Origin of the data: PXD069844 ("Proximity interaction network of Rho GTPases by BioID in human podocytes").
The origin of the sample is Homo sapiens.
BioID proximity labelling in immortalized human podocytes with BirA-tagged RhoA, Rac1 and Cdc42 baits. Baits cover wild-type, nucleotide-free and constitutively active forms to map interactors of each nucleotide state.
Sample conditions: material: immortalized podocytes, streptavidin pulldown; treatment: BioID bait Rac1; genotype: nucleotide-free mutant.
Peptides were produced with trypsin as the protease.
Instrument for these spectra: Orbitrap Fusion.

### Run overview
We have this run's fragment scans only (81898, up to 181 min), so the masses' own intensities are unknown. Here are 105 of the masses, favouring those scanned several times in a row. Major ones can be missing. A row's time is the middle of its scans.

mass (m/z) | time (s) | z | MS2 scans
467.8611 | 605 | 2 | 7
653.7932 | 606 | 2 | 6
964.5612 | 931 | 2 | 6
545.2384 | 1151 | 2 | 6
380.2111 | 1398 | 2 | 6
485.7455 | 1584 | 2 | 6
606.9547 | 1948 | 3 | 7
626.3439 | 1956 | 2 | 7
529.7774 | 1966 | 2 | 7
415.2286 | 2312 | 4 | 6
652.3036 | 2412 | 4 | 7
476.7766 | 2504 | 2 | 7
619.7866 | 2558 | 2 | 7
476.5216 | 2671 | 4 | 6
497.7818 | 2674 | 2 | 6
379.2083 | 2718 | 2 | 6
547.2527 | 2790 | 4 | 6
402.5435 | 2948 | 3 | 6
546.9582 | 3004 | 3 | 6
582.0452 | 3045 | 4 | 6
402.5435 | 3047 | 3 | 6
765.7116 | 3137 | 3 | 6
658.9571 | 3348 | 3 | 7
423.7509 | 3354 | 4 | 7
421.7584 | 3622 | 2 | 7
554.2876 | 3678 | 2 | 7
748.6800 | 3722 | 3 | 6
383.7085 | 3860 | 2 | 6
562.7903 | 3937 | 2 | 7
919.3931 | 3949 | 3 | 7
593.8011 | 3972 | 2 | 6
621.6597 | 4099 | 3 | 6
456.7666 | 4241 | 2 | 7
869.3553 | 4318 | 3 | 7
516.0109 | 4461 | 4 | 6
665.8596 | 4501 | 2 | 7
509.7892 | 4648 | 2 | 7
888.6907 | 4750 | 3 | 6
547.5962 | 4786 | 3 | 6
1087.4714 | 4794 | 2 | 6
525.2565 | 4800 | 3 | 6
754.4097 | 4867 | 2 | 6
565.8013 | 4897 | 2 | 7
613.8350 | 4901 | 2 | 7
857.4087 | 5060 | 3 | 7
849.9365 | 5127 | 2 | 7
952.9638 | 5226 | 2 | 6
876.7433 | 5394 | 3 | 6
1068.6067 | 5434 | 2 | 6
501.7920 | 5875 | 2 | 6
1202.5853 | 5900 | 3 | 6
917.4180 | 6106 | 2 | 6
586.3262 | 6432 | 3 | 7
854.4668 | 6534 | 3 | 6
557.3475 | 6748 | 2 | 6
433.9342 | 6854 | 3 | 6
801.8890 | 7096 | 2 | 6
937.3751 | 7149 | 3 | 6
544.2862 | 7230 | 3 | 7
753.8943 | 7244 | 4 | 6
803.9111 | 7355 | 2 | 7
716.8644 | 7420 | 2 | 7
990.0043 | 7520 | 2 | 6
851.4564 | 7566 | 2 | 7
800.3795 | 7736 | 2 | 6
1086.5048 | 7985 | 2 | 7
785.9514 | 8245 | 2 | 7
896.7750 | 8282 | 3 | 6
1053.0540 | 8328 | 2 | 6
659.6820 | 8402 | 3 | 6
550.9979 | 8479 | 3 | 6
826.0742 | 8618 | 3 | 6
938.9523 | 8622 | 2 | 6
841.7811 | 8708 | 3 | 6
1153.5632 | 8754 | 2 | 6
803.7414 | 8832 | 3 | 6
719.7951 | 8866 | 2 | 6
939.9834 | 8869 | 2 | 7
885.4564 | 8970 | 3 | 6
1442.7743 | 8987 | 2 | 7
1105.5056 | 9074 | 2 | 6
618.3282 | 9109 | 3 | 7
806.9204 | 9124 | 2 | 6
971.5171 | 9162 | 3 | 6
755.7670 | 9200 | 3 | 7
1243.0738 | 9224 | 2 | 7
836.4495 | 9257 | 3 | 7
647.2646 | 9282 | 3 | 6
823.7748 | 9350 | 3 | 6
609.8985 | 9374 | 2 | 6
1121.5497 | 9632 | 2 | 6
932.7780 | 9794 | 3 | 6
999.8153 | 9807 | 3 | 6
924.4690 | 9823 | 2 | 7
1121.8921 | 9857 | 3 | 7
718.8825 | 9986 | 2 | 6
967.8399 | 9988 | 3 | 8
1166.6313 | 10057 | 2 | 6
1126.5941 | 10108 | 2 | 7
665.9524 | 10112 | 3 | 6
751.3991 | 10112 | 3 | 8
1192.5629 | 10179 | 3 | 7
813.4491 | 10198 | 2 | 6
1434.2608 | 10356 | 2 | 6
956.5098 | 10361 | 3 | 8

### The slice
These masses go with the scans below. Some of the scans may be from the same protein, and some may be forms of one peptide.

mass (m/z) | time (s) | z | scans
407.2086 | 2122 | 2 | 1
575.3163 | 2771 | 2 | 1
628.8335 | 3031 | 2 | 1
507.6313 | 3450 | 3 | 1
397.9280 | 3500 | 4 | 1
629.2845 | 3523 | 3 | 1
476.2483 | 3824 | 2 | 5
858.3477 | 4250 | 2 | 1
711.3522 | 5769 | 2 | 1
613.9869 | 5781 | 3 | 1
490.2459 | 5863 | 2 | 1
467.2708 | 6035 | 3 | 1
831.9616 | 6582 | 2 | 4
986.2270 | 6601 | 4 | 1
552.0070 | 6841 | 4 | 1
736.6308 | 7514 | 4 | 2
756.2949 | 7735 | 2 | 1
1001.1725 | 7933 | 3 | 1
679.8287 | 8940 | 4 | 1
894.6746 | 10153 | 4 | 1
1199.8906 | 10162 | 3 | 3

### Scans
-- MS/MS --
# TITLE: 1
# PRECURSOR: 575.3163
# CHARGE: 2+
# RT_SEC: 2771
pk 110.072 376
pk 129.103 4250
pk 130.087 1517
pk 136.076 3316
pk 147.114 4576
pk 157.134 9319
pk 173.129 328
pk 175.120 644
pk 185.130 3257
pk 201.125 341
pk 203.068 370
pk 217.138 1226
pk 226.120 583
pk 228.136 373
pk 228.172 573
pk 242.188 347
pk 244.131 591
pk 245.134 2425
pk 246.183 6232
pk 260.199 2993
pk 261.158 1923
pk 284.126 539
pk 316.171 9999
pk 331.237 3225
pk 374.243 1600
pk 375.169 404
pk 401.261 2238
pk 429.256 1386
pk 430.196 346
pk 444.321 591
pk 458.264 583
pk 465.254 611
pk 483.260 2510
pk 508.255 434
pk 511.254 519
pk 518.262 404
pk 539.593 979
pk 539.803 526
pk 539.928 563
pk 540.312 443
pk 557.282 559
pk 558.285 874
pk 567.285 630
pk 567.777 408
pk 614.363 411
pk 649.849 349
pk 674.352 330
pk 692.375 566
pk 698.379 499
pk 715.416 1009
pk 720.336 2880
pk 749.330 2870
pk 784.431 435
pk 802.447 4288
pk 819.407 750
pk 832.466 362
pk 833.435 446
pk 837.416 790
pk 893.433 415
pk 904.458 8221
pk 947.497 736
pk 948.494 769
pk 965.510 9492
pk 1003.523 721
Candidate peptides:
#1 AIYSTRPDVK (confident, 99%)
Source protein: Gamma-adducin (ADD3, Q9UEY8)
Ions assigned: [(129.103, "y1-H2O"), (130.087, "y1-NH3"), (136.076, "imm(Y)"), (147.114, "y1"), (157.134, "a2"), (185.130, "b2"), (228.172, "y2-H2O"), (246.183, "y2"), (458.264, "y4"), (483.260, "y8 2+"), (508.255, "internal YSTR"), (518.262, "b5-H2O"), (539.803, "y9 2+"), (614.363, "y5"), (692.375, "b6"), (715.416, "y6"), (784.431, "y7-H2O"), (802.447, "y7"), (904.458, "b8"), (947.497, "y8-H2O"), (948.494, "y8-H2O 13C"), (965.510, "y8"), (1003.523, "b9")]

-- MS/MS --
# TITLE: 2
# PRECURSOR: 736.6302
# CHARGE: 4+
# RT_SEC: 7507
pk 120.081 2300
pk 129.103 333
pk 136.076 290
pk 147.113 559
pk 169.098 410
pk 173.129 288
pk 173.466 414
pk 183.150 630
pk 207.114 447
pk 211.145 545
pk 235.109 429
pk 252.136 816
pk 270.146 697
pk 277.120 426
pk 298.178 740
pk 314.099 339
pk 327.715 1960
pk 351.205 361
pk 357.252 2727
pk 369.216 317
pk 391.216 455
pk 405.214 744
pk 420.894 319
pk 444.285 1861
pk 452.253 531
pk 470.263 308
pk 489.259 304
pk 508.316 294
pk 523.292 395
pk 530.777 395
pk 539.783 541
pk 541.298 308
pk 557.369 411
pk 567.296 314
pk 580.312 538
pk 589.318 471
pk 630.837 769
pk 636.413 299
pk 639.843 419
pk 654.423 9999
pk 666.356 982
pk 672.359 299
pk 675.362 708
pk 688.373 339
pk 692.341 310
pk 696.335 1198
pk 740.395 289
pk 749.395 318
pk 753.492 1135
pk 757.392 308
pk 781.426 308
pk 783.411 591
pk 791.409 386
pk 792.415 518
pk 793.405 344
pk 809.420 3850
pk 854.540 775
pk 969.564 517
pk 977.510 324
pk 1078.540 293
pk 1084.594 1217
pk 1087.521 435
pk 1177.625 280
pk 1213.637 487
Candidate peptides:
#1 HKSDVEIPATVTAFSFEDDTVPLSPLK (confident, 99%)
Source protein: Gamma-adducin (ADD3, Q9UEY8)
Ions assigned: [(120.081, "imm(F)"), (129.103, "y1-H2O"), (147.113, "y1"), (169.098, "internal PA"), (183.150, "internal IP-CO"), (207.114, "internal FS-CO"), (211.145, "internal IP"), (235.109, "internal FS"), (252.136, "internal PAT-H2O"), (270.146, "internal PAT"), (277.120, "internal FE"), (298.178, "internal TVP"), (327.715, "y6 2+"), (357.252, "y3"), (369.216, "internal PATV"), (405.214, "b7 2+"), (444.285, "y4"), (470.263, "internal PATVT"), (489.259, "b9 2+"), (508.316, "internal PLSPL"), (530.777, "b10-H2O 2+"), (539.783, "b10 2+"), (541.298, "internal PATVTA"), (557.369, "y5"), (567.296, "b5"), (580.312, "b11-H2O 2+"), (589.318, "b11 2+"), (630.837, "b12-H2O 2+"), (636.413, "y6-H2O"), (639.843, "b12 2+"), (654.423, "y6"), (666.356, "b13-H2O 2+"), (675.362, "b13 2+"), (696.335, "b6"), (753.492, "y7"), (781.426, "a7"), (783.411, "b15-H2O 2+"), (791.409, "b7-H2O"), (792.415, "b15 2+"), (809.420, "b7"), (854.540, "y8"), (969.564, "y9"), (977.510, "b9"), (1084.594, "y10"), (1177.625, "b11"), (1213.637, "y11")]

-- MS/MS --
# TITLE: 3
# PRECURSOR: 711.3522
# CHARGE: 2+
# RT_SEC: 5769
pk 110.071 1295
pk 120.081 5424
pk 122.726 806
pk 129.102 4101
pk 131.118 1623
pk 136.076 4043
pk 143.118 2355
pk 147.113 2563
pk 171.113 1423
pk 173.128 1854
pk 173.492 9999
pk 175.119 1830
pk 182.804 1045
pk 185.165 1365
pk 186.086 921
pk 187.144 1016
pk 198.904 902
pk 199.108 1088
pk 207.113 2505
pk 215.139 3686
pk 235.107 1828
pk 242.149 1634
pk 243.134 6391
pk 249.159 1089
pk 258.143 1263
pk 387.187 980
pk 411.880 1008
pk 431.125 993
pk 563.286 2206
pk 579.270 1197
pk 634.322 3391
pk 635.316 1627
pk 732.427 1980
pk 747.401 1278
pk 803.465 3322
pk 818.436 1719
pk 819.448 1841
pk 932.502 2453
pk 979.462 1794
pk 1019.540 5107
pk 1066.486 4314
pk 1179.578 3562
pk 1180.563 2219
Candidate peptides:
#1 IEISC[Carboxymethyl]ALATEASR (confident, 99%)
Source protein: Pleckstrin homology domain-containing family A member 6 (PLEKHA6, Q9Y2H5)
Ions assigned: [(175.119, "y1"), (215.139, "a2"), (243.134, "b2"), (563.286, "y5"), (634.322, "y6"), (747.401, "y7"), (818.436, "y8"), (979.462, "y9"), (1066.486, "y10"), (1179.578, "y11")]

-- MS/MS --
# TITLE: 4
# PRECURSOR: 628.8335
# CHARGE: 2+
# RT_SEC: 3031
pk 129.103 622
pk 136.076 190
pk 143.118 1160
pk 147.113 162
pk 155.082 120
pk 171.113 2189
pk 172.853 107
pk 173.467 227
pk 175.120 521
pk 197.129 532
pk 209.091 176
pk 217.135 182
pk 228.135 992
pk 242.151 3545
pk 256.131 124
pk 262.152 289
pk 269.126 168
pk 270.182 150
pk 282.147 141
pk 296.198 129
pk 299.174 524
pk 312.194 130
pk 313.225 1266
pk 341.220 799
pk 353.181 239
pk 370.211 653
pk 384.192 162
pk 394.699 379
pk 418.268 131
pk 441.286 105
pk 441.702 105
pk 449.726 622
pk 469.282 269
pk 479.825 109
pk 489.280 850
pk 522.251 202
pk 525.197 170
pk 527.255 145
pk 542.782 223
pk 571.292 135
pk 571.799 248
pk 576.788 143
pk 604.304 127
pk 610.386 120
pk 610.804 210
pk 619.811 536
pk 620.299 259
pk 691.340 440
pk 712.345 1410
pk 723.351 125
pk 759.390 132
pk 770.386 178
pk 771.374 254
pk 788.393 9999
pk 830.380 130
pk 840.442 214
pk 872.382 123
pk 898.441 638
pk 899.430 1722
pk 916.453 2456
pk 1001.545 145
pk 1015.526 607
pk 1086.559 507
Candidate peptides:
#1 VAAVQPSDNISR (confident, 99%)
Source protein: Pleckstrin homology domain-containing family A member 6 (PLEKHA6, Q9Y2H5)
Ions assigned: [(143.118, "a2"), (171.113, "b2"), (175.120, "y1"), (228.135, "internal VQ"), (242.151, "b3"), (262.152, "y2"), (299.174, "internal AVQ"), (313.225, "a4"), (341.220, "b4"), (370.211, "internal AAVQ"), (394.699, "y7 2+"), (441.286, "a5"), (449.726, "y8-H2O 2+"), (469.282, "b5"), (489.280, "y4"), (604.304, "y5"), (691.340, "y6"), (770.386, "y7-H2O"), (771.374, "y7-NH3"), (788.393, "y7"), (898.441, "y8-H2O"), (899.430, "y8-NH3"), (916.453, "y8"), (1015.526, "y9"), (1086.559, "y10")]

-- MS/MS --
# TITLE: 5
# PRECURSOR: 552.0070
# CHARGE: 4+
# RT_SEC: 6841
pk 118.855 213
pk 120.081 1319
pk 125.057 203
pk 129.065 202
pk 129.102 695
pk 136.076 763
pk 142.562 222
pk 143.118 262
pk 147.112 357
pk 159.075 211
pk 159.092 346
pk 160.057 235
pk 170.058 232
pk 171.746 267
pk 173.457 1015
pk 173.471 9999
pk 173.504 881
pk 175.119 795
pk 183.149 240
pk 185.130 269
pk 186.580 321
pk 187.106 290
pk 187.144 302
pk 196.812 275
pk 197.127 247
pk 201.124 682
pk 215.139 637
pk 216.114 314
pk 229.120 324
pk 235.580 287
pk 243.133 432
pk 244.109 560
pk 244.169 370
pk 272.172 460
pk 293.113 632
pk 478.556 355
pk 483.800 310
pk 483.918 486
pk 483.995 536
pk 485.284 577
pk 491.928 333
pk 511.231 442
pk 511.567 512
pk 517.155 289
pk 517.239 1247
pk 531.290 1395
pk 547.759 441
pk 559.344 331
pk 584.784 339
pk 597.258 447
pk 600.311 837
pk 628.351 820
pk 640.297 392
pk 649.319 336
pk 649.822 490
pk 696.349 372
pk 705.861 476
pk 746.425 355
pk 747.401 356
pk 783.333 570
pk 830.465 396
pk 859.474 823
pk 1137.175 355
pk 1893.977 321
Candidate peptides: not identified

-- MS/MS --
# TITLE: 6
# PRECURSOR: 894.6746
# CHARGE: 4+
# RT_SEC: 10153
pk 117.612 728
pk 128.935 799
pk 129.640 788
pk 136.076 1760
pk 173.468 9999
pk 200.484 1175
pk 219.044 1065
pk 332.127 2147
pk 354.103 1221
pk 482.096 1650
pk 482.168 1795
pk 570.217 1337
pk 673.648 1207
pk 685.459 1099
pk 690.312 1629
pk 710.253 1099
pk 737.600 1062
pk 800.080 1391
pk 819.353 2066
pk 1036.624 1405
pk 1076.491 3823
Candidate peptides:
#1 C[Carboxymethyl]GILPISQESLLLGDVAYYDYQGSLEEQEER (possible, 60%)
Source protein: Gamma-adducin (ADD3, Q9UEY8), if the peptide is right
Ions assigned: [(136.076, "imm(Y)"), (219.044, "b2"), (332.127, "b3"), (690.312, "y5"), (819.353, "y6"), (1076.491, "y9")]

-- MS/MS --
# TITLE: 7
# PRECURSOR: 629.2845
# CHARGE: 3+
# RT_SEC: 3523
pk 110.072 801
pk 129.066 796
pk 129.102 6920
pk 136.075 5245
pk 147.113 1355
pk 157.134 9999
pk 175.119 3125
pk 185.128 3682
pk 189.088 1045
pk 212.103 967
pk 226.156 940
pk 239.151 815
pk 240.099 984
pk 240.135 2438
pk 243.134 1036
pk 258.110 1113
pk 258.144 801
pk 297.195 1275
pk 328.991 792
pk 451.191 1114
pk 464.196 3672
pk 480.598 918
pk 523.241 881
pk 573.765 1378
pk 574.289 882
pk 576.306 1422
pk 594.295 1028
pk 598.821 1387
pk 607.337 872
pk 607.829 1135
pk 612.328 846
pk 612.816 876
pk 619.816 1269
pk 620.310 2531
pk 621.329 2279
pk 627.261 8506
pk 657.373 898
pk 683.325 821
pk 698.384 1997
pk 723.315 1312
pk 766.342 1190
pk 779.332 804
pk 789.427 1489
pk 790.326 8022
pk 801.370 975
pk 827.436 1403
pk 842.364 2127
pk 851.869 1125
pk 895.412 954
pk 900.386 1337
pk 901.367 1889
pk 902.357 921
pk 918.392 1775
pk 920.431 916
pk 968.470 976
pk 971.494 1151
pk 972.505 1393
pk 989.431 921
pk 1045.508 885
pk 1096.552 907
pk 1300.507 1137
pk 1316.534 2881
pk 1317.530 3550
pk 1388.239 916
Candidate peptides:
#1 ALEQKPDDAQYYC[Carboxymethyl]QR (confident, 99%)
Source protein: Protein SGT1 homolog (SUGT1, Q9Y2Z0)
Ions assigned: [(136.075, "imm(Y)"), (157.134, "a2"), (175.119, "y1"), (185.128, "b2"), (226.156, "internal KP"), (240.099, "internal EQ-H2O"), (243.134, "internal LE"), (258.110, "internal EQ"), (451.191, "y6-NH3 2+"), (464.196, "y3"), (627.261, "y4"), (790.326, "y5"), (842.364, "y13-H2O 2+"), (901.367, "y6-NH3"), (918.392, "y6"), (968.470, "b9"), (989.431, "y7"), (1096.552, "b10"), (1316.534, "y10"), (1317.530, "y10 13C")]

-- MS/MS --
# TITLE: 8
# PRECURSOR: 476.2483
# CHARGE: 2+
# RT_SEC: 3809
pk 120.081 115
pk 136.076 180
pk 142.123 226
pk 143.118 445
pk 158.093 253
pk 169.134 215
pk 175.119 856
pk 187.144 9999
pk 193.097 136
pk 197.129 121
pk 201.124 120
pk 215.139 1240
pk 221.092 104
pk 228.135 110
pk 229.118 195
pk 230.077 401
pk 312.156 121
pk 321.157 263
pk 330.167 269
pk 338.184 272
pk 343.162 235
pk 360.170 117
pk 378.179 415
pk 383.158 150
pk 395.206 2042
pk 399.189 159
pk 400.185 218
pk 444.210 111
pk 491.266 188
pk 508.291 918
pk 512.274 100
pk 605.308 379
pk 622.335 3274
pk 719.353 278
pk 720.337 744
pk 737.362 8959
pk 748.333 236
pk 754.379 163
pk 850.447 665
Candidate peptides:
#1 TLDNLGYR (confident, 99%)
Source protein: Gamma-adducin (ADD3, Q9UEY8)
Ions assigned: [(136.076, "imm(Y)"), (158.093, "y1-NH3"), (175.119, "y1"), (187.144, "a2"), (193.097, "internal GY-CO"), (197.129, "b2-H2O"), (201.124, "internal LD-CO"), (215.139, "b2"), (221.092, "internal GY"), (228.135, "internal NL"), (229.118, "internal LD"), (230.077, "internal DN"), (312.156, "b3-H2O"), (321.157, "y2-NH3"), (330.167, "b3"), (338.184, "y2"), (343.162, "internal LDN"), (378.179, "y3-NH3"), (395.206, "y3"), (400.185, "internal DNLG"), (444.210, "b4"), (491.266, "y4-NH3"), (508.291, "y4"), (605.308, "y5-NH3"), (622.335, "y5"), (719.353, "y6-H2O"), (720.337, "y6-NH3"), (737.362, "y6"), (850.447, "y7")]

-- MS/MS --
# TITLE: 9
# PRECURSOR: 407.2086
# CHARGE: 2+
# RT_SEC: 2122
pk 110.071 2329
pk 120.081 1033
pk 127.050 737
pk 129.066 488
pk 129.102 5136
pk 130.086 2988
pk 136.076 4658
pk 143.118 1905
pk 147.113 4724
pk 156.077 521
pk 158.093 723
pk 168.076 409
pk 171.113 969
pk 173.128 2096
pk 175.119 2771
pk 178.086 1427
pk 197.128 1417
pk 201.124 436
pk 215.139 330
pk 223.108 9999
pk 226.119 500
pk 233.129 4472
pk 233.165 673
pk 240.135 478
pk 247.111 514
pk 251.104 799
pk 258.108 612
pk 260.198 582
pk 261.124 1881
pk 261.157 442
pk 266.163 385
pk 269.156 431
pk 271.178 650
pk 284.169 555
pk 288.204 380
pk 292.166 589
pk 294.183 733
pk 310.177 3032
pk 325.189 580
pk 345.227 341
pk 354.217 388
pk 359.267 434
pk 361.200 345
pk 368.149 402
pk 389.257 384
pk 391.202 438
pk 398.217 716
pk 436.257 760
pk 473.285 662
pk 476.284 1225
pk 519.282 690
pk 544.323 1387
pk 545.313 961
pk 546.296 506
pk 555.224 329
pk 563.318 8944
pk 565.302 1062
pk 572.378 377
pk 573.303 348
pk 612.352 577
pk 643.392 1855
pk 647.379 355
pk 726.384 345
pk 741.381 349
Candidate peptides:
#1 SYSSTLR (confident, 99%)
Source protein: Myotubularin-related protein 10 (MTMR10, Q9NXD2)
Ions assigned: [(136.076, "imm(Y)"), (158.093, "y1-NH3"), (175.119, "y1"), (223.108, "a2"), (251.104, "b2"), (271.178, "y2-NH3"), (288.204, "y2"), (389.257, "y3"), (476.284, "y4"), (545.313, "y5-H2O"), (546.296, "y5-NH3"), (563.318, "y5"), (726.384, "y6")]

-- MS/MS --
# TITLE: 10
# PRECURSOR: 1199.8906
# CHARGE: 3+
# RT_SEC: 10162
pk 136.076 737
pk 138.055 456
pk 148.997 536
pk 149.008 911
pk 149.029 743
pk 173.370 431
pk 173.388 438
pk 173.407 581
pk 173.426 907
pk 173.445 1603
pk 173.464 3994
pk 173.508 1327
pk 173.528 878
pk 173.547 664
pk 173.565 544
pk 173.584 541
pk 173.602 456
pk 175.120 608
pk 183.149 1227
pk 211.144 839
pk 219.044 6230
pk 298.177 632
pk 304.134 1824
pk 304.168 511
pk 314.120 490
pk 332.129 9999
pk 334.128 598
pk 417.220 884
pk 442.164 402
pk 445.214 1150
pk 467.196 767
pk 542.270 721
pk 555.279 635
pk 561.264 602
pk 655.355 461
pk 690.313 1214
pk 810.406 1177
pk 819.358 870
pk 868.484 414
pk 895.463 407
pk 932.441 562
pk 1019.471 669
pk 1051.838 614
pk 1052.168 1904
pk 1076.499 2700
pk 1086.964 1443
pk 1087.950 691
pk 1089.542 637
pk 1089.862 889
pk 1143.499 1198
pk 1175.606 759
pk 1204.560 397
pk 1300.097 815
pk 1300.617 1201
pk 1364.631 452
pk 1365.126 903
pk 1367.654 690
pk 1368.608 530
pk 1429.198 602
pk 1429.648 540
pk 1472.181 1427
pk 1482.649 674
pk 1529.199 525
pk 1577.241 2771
Candidate peptides:
#1 C[Carboxymethyl]GILPISQESLLLGDVAYYDYQGSLEEQEER plus a sodium ion in place of a proton (+21.982 Da), site not determined (probable, 90%)
Source protein: Gamma-adducin (ADD3, Q9UEY8)
Ions assigned: [(136.076, "imm(Y)"), (175.120, "y1"), (183.149, "internal LP-CO"), (211.144, "internal LP"), (219.044, "b2"), (298.177, "internal PIS"), (304.134, "a3"), (304.168, "y2"), (314.120, "b3-H2O"), (332.129, "b3"), (417.220, "a4"), (442.164, "internal YYD"), (445.214, "b4"), (542.270, "b5"), (555.279, "internal PISQE"), (561.264, "y4"), (655.355, "b6"), (690.313, "y5"), (819.358, "y6"), (932.441, "y7"), (1019.471, "y8"), (1076.499, "y9"), (1086.964, "y18 2+"), (1143.499, "y19 2+"), (1204.560, "y10"), (1300.097, "y22 2+"), (1364.631, "y23 2+"), (1365.126, "y23 2+ 13C"), (1472.181, "y25 2+"), (1482.649, "y12"), (1577.241, "y27 2+")]

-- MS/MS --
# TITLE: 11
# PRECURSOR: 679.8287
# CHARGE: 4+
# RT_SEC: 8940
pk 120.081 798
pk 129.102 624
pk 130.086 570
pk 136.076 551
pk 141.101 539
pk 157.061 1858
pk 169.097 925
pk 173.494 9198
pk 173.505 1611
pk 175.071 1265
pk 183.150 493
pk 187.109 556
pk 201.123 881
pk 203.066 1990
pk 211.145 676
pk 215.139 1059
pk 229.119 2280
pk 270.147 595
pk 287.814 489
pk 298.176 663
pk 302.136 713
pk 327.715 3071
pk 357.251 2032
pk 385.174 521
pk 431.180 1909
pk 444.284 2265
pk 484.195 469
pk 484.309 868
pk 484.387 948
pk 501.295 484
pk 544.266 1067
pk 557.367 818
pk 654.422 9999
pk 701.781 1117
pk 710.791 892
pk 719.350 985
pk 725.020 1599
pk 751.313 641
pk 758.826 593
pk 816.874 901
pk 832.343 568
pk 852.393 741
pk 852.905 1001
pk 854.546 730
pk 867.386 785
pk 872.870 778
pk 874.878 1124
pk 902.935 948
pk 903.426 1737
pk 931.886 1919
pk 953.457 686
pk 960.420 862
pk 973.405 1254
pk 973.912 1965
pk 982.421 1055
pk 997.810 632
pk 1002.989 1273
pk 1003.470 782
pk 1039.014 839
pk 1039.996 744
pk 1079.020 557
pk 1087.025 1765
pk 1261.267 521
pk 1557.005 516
Against scan 2, this peptide measures about 227.21 Da lighter. Shared peaks include that scan's y3, y4, y5, y6, y6 2+ and y8.
Candidate peptides:
#1 SDVEIPATVTAFSFEDDTVPLSPLK with a calcium ion in place of two protons (+37.947 Da) (unlocalised) (probable, 90%)
Source protein: Gamma-adducin (ADD3, Q9UEY8)
Ions assigned: [(120.081, "imm(F)"), (129.102, "y1-H2O"), (130.086, "y1-NH3"), (175.071, "a2"), (203.066, "b2"), (270.147, "internal PAT"), (298.176, "internal TVP"), (302.136, "b3"), (327.715, "y6 2+"), (357.251, "y3"), (431.180, "b4"), (444.284, "y4"), (544.266, "b5"), (557.367, "y5"), (654.422, "y6"), (816.874, "y14 2+"), (852.393, "y15 2+"), (854.546, "y8"), (902.935, "y16 2+"), (1002.989, "y18 2+"), (1087.025, "y20 2+")]

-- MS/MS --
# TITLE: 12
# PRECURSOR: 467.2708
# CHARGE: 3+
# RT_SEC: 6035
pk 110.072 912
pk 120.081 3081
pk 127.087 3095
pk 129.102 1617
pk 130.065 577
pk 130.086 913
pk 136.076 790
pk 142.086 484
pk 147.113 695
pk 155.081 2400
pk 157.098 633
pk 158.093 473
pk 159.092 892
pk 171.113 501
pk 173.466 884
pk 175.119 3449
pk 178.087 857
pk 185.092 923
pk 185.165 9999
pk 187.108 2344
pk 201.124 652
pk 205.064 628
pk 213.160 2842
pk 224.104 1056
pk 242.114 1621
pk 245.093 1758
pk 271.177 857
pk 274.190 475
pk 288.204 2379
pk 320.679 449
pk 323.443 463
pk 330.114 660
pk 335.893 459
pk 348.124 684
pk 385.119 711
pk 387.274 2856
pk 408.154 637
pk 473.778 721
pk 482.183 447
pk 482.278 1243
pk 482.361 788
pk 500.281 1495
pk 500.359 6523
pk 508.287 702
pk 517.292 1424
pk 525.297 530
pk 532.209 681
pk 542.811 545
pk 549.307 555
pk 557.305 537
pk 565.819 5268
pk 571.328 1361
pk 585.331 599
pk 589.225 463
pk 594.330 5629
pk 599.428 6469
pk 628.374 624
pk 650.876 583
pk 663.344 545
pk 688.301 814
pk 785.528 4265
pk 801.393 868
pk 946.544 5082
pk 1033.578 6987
Candidate peptides:
#1 VLGPSC[Carboxymethyl]K[Carboxymethyl]VLVLR (likely, 75%)
Source protein: Gamma-adducin (ADD3, Q9UEY8), if the peptide is right
Ions assigned: [(127.087, "internal GP-CO"), (155.081, "internal GP"), (157.098, "internal PS-CO"), (158.093, "y1-NH3"), (171.113, "internal LG"), (175.119, "y1"), (185.092, "internal PS"), (185.165, "a2"), (213.160, "b2"), (224.104, "internal GPS-H2O"), (242.114, "internal GPS"), (271.177, "y2-NH3"), (288.204, "y2"), (348.124, "internal C[Carboxymethyl]K[Carboxymethyl]"), (387.274, "y3"), (473.778, "y7 2+"), (500.359, "y4"), (508.287, "y8-H2O 2+"), (517.292, "y8 2+"), (532.209, "internal PSC[Carboxymethyl]K[Carboxymethyl]"), (557.305, "y9-NH3 2+"), (565.819, "y9 2+"), (594.330, "y10 2+"), (599.428, "y5"), (650.876, "y11 2+"), (785.528, "y6"), (801.393, "b7"), (946.544, "y7"), (1033.578, "y8")]

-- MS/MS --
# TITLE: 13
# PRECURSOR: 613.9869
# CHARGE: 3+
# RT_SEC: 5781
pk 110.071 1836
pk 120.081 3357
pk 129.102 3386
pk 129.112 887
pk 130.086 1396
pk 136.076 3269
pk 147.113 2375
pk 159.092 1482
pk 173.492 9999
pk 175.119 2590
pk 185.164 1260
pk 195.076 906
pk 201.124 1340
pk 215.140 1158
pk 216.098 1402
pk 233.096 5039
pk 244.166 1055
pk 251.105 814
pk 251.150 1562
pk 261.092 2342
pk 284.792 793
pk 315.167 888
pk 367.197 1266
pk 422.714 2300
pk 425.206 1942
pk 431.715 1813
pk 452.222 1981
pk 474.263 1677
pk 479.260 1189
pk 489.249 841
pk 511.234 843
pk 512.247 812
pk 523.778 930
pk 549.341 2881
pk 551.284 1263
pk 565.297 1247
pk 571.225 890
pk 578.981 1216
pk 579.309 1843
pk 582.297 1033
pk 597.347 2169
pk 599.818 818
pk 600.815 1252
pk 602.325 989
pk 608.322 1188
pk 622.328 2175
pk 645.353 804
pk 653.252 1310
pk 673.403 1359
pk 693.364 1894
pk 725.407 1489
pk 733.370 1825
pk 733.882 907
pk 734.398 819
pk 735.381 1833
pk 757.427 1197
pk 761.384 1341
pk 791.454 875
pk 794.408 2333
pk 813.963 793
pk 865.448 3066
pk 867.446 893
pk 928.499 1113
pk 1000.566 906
Candidate peptides:
#1 C[Carboxymethyl]VIHIHTLATAAVSSMK (confident, 99%)
Source protein: Gamma-adducin (ADD3, Q9UEY8)
Ions assigned: [(110.071, "imm(H)"), (129.102, "y1-H2O"), (130.086, "y1-NH3"), (147.113, "y1"), (233.096, "a2"), (261.092, "b2"), (315.167, "internal ATAA"), (422.714, "b7-H2O 2+"), (431.715, "b7 2+"), (452.222, "y4"), (479.260, "b8-H2O 2+"), (511.234, "b4"), (523.778, "b9 2+"), (551.284, "y5"), (565.297, "b10-H2O 2+"), (599.818, "y12-H2O 2+"), (600.815, "b11-H2O 2+"), (608.322, "parent-NH3 3+"), (622.328, "y6"), (693.364, "y7"), (733.882, "y14 2+"), (761.384, "b6"), (794.408, "y8"), (865.448, "y9")]

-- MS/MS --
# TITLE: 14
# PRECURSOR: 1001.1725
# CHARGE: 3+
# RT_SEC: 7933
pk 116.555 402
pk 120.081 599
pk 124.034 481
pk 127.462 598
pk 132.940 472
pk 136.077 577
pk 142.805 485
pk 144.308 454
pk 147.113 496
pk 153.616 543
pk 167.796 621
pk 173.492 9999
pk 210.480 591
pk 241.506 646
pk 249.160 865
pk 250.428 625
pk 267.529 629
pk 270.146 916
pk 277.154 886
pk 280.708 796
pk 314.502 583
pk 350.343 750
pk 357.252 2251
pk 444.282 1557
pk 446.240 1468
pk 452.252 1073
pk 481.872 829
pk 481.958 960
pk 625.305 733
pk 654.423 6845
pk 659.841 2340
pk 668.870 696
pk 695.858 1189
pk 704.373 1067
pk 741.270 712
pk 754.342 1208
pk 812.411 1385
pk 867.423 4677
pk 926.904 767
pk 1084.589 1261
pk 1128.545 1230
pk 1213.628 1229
Candidate peptides:
#1 HK[Carboxymethyl]SDVEIPATVTAFSFEDDTVPLSPLK (unlikely, 35%)
Source protein: Gamma-adducin (ADD3, Q9UEY8), if the peptide is right
Ions assigned: [(120.081, "imm(F)"), (147.113, "y1"), (270.146, "internal PAT"), (357.252, "y3"), (444.282, "y4"), (625.305, "b5"), (654.423, "y6"), (659.841, "b12-H2O 2+"), (695.858, "b13-NH3 2+"), (704.373, "b13 2+"), (754.342, "b6"), (812.411, "b15-H2O 2+"), (867.423, "b7"), (1084.589, "y10"), (1213.628, "y11")]

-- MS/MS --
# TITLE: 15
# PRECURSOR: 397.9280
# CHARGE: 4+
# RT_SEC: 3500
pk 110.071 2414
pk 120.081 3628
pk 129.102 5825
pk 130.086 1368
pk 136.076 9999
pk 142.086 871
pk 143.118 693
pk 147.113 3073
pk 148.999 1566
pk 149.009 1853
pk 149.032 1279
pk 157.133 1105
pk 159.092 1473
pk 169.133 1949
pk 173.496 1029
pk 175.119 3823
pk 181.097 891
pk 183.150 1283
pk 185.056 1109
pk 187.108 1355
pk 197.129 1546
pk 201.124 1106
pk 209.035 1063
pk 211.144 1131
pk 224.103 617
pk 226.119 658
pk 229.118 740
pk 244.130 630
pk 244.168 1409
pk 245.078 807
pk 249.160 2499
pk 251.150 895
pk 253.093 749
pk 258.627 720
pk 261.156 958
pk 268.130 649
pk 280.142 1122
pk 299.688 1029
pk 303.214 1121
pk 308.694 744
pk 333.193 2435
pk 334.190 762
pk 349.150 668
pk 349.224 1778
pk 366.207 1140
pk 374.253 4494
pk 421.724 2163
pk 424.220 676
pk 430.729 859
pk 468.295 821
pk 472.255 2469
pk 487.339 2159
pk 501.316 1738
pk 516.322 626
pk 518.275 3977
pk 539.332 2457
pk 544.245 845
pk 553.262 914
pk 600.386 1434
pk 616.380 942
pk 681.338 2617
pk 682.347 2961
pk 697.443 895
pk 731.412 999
Candidate peptides:
#1 DDM[Oxidation]HDVEDELAKR (confident, 99%)
Source protein: Gamma-adducin (ADD3, Q9UEY8)
Ions assigned: [(110.071, "imm(H)"), (175.119, "y1"), (244.168, "y4 2+"), (299.688, "y5-H2O 2+"), (303.214, "y2"), (308.694, "y5 2+"), (366.207, "y6 2+"), (374.253, "y3"), (421.724, "y7-H2O 2+"), (430.729, "y7 2+"), (487.339, "y4"), (616.380, "y5"), (731.412, "y6")]

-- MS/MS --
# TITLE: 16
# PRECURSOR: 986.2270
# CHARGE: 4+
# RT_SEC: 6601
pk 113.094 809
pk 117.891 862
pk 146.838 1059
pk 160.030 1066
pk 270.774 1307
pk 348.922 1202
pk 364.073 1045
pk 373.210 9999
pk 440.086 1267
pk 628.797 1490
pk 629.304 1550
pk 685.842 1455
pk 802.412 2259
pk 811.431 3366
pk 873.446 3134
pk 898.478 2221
Candidate peptides:
#1 KQQGLEDAEQELLSDDASSVSQIQSQTQSPQNVPEK (possible, 60%)
Source protein: Gamma-adducin (ADD3, Q9UEY8), if the peptide is right
Ions assigned: [(373.210, "y3"), (628.797, "b11 2+"), (629.304, "b11 2+ 13C"), (811.431, "y7"), (898.478, "y8")]

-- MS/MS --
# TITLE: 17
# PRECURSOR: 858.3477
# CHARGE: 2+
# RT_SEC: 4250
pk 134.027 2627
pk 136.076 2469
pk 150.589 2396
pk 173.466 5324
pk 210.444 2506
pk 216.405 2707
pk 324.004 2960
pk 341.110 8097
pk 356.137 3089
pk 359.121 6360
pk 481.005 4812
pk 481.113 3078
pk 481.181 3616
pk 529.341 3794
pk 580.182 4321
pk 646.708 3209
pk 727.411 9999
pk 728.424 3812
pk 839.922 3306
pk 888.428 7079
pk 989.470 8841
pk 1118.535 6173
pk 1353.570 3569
Candidate peptides: no peptide assigned

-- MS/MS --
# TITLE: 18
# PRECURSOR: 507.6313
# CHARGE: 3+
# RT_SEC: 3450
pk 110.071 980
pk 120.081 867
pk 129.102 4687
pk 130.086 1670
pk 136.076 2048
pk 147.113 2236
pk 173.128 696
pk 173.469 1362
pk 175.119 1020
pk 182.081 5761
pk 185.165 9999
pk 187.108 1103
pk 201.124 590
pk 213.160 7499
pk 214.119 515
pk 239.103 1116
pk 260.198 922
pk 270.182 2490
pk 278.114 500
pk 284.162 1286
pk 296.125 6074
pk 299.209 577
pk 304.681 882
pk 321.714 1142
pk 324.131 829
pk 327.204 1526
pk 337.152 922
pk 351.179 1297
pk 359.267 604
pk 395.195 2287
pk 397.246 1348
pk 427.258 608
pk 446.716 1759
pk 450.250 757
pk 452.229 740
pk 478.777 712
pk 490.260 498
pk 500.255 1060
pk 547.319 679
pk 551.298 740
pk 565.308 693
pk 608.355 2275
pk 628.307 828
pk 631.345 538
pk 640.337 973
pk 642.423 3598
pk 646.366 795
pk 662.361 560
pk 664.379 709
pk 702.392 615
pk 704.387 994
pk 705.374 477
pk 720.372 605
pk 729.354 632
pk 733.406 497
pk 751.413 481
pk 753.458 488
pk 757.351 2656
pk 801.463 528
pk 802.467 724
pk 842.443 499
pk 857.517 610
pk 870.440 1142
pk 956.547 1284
Candidate peptides:
#1 VNHVTLSQPK[Carboxymethyl]IVK (likely, 75%)
Source protein: Beta-2-microglobulin (B2M, P61769), if the peptide is right
Ions assigned: [(110.071, "imm(H)"), (129.102, "y1-H2O"), (130.086, "y1-NH3"), (147.113, "y1"), (214.119, "b2"), (321.714, "y5 2+"), (351.179, "b3"), (359.267, "y3"), (450.250, "b4"), (551.298, "b5"), (642.423, "y5"), (646.366, "b6-H2O"), (664.379, "b6"), (733.406, "b7-H2O"), (751.413, "b7"), (753.458, "y6-NH3"), (857.517, "y7")]

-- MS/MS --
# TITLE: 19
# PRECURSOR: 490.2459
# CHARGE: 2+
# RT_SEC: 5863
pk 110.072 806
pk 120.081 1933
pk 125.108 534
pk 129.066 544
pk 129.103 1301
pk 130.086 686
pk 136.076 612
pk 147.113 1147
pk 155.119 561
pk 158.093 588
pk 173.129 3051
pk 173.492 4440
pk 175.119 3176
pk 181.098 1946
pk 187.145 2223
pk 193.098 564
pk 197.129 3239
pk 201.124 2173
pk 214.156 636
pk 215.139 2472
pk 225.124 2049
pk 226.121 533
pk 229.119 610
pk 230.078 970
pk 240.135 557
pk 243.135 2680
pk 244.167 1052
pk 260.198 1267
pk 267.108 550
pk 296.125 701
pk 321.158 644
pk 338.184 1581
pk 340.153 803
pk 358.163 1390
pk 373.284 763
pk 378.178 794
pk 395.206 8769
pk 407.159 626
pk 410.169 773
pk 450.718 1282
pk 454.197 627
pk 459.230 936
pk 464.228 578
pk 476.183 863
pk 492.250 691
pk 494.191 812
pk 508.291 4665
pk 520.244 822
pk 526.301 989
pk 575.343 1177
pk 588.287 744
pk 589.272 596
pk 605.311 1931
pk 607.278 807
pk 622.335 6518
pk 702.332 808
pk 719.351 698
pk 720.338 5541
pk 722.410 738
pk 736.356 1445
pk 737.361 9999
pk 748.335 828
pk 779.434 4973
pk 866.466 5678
Relative to scan 8, this peptide measures about 28.00 Da heavier. Recurring here: that scan's y1, y2, y3, y4, y5 and y6. Shifted by that mass: that scan's b2 to 243.135, b3 to 358.163.
Candidate peptides:
#1 [Formyl]-TLDNLGYR (probable, 85%)
#2 T[Formyl]LDNLGYR (unlikely, 5%)
Source protein: Gamma-adducin (ADD3, Q9UEY8)
Ions assigned (first sequence): [(136.076, "imm(Y)"), (158.093, "y1-NH3"), (175.119, "y1"), (201.124, "internal LD-CO"), (215.139, "a2"), (225.124, "b2-H2O"), (229.119, "internal LD"), (230.078, "internal DN"), (243.135, "b2"), (321.158, "y2-NH3"), (338.184, "y2"), (340.153, "b3-H2O"), (358.163, "b3"), (378.178, "y3-NH3"), (395.206, "y3"), (454.197, "b4-H2O"), (508.291, "y4"), (605.311, "y5-NH3"), (622.335, "y5"), (719.351, "y6-H2O"), (720.338, "y6-NH3"), (737.361, "y6")]

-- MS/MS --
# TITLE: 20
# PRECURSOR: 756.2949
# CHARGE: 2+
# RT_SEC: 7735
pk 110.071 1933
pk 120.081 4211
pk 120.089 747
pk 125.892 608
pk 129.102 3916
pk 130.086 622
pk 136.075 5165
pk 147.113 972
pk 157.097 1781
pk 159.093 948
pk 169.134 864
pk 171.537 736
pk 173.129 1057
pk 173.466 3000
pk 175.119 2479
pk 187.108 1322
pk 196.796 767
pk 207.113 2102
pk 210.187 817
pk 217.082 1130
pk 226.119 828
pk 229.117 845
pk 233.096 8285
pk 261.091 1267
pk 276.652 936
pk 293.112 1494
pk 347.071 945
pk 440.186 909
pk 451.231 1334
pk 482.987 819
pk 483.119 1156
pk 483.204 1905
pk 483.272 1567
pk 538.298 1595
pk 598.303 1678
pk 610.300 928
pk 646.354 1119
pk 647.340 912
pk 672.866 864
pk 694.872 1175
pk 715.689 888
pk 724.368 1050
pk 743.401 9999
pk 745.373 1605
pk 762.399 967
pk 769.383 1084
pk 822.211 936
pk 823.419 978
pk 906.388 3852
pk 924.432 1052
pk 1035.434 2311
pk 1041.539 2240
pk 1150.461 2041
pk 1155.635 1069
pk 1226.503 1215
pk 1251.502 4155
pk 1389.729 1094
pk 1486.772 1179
Candidate peptides:
#1 C[Carboxymethyl]VTDEC[Carboxymethyl]FFFER (confident, 99%)
Source protein: Fibroblast growth factor 2 (FGF2, P09038)
Ions assigned: [(120.081, "imm(F)"), (175.119, "y1"), (233.096, "a2"), (261.091, "b2"), (451.231, "y3"), (598.303, "y4"), (745.373, "y5"), (906.388, "y6"), (1035.434, "y7"), (1150.461, "y8"), (1251.502, "y9")]

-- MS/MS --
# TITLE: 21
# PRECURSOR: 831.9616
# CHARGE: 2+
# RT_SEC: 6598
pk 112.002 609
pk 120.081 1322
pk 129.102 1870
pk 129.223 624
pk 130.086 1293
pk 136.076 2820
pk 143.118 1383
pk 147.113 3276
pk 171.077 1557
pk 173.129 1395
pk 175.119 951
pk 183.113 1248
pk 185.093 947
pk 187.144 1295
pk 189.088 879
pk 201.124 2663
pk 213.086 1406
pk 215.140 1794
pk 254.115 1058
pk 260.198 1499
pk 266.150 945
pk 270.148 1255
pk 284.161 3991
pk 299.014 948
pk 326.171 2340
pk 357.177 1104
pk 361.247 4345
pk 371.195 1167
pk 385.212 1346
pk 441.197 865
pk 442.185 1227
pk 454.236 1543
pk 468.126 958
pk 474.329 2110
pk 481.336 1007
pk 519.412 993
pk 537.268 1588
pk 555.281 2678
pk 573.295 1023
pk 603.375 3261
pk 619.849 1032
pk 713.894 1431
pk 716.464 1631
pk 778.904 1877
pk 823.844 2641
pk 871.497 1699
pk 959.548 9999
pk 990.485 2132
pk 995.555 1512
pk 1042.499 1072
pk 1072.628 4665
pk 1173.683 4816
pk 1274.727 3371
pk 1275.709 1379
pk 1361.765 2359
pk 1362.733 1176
Candidate peptides:
#1 LSTSTTIENIEITIK (confident, 99%)
Source protein: Gamma-adducin (ADD3, Q9UEY8)
Ions assigned: [(129.102, "y1-H2O"), (130.086, "y1-NH3"), (147.113, "y1"), (171.077, "internal ST-H2O"), (173.129, "a2"), (183.113, "b2-H2O"), (187.144, "internal TI-CO"), (189.088, "internal ST"), (201.124, "b2"), (215.140, "internal TI"), (260.198, "y2"), (284.161, "b3-H2O"), (357.177, "internal IEN"), (361.247, "y3"), (371.195, "b4-H2O"), (474.329, "y4"), (573.295, "b6-H2O"), (603.375, "y5"), (716.464, "y6"), (959.548, "y8"), (1072.628, "y9"), (1173.683, "y10"), (1274.727, "y11"), (1361.765, "y12")]

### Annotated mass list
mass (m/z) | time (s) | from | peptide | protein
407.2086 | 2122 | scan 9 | SYSSTLR | MTMR10
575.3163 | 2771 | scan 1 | AIYSTRPDVK | ADD3
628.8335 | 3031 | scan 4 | VAAVQPSDNISR | PLEKHA6
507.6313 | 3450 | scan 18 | VNHVTLSQPK[Carboxymethyl]IVK (uncertain) | B2M, if the peptide is right
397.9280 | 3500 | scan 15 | DDM[Oxidation]HDVEDELAKR | ADD3
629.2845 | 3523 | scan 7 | ALEQKPDDAQYYC[Carboxymethyl]QR | SUGT1
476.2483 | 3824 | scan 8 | TLDNLGYR | ADD3
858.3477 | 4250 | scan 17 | no label | -
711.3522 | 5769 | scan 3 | IEISC[Carboxymethyl]ALATEASR | PLEKHA6
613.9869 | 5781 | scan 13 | C[Carboxymethyl]VIHIHTLATAAVSSMK | ADD3
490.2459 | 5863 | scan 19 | [Formyl]-TLDNLGYR (site uncertain) | ADD3
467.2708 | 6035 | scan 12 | VLGPSC[Carboxymethyl]K[Carboxymethyl]VLVLR (uncertain) | ADD3, if the peptide is right
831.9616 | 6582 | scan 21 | LSTSTTIENIEITIK | ADD3
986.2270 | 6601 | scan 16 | KQQGLEDAEQELLSDDASSVSQIQSQTQSPQNVPEK (uncertain) | ADD3, if the peptide is right
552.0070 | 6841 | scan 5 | no label | -
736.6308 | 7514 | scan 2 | HKSDVEIPATVTAFSFEDDTVPLSPLK | ADD3
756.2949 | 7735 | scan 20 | C[Carboxymethyl]VTDEC[Carboxymethyl]FFFER | FGF2
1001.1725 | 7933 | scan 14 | HK[Carboxymethyl]SDVEIPATVTAFSFEDDTVPLSPLK (only a guess) | ADD3, if the peptide is right
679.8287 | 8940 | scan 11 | SDVEIPATVTAFSFEDDTVPLSPLK with a calcium ion in place of two protons (+37.947 Da); the site is not settled | ADD3
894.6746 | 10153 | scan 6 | C[Carboxymethyl]GILPISQESLLLGDVAYYDYQGSLEEQEER (uncertain) | ADD3, if the peptide is right
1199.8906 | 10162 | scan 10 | C[Carboxymethyl]GILPISQESLLLGDVAYYDYQGSLEEQEER, carrying a sodium ion in place of a proton (+21.982 Da) at an undetermined site | ADD3

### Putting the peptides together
- Scans 1, 2, 8, 10, 11, 13, 15, 19 and 21: 8 peptides of Gamma-adducin (ADD3, Q9UEY8). These scans cover residues 218-275, 377-384, 400-426, 633-645 and 649-663 of its 706 residues. Scans 6, 12, 14 and 16 may belong here too.
- Scans 3 and 4: 2 peptides of Pleckstrin homology domain-containing family A member 6 (PLEKHA6, Q9Y2H5). These scans cover residues 111-122 and 992-1004 of its 1048 residues.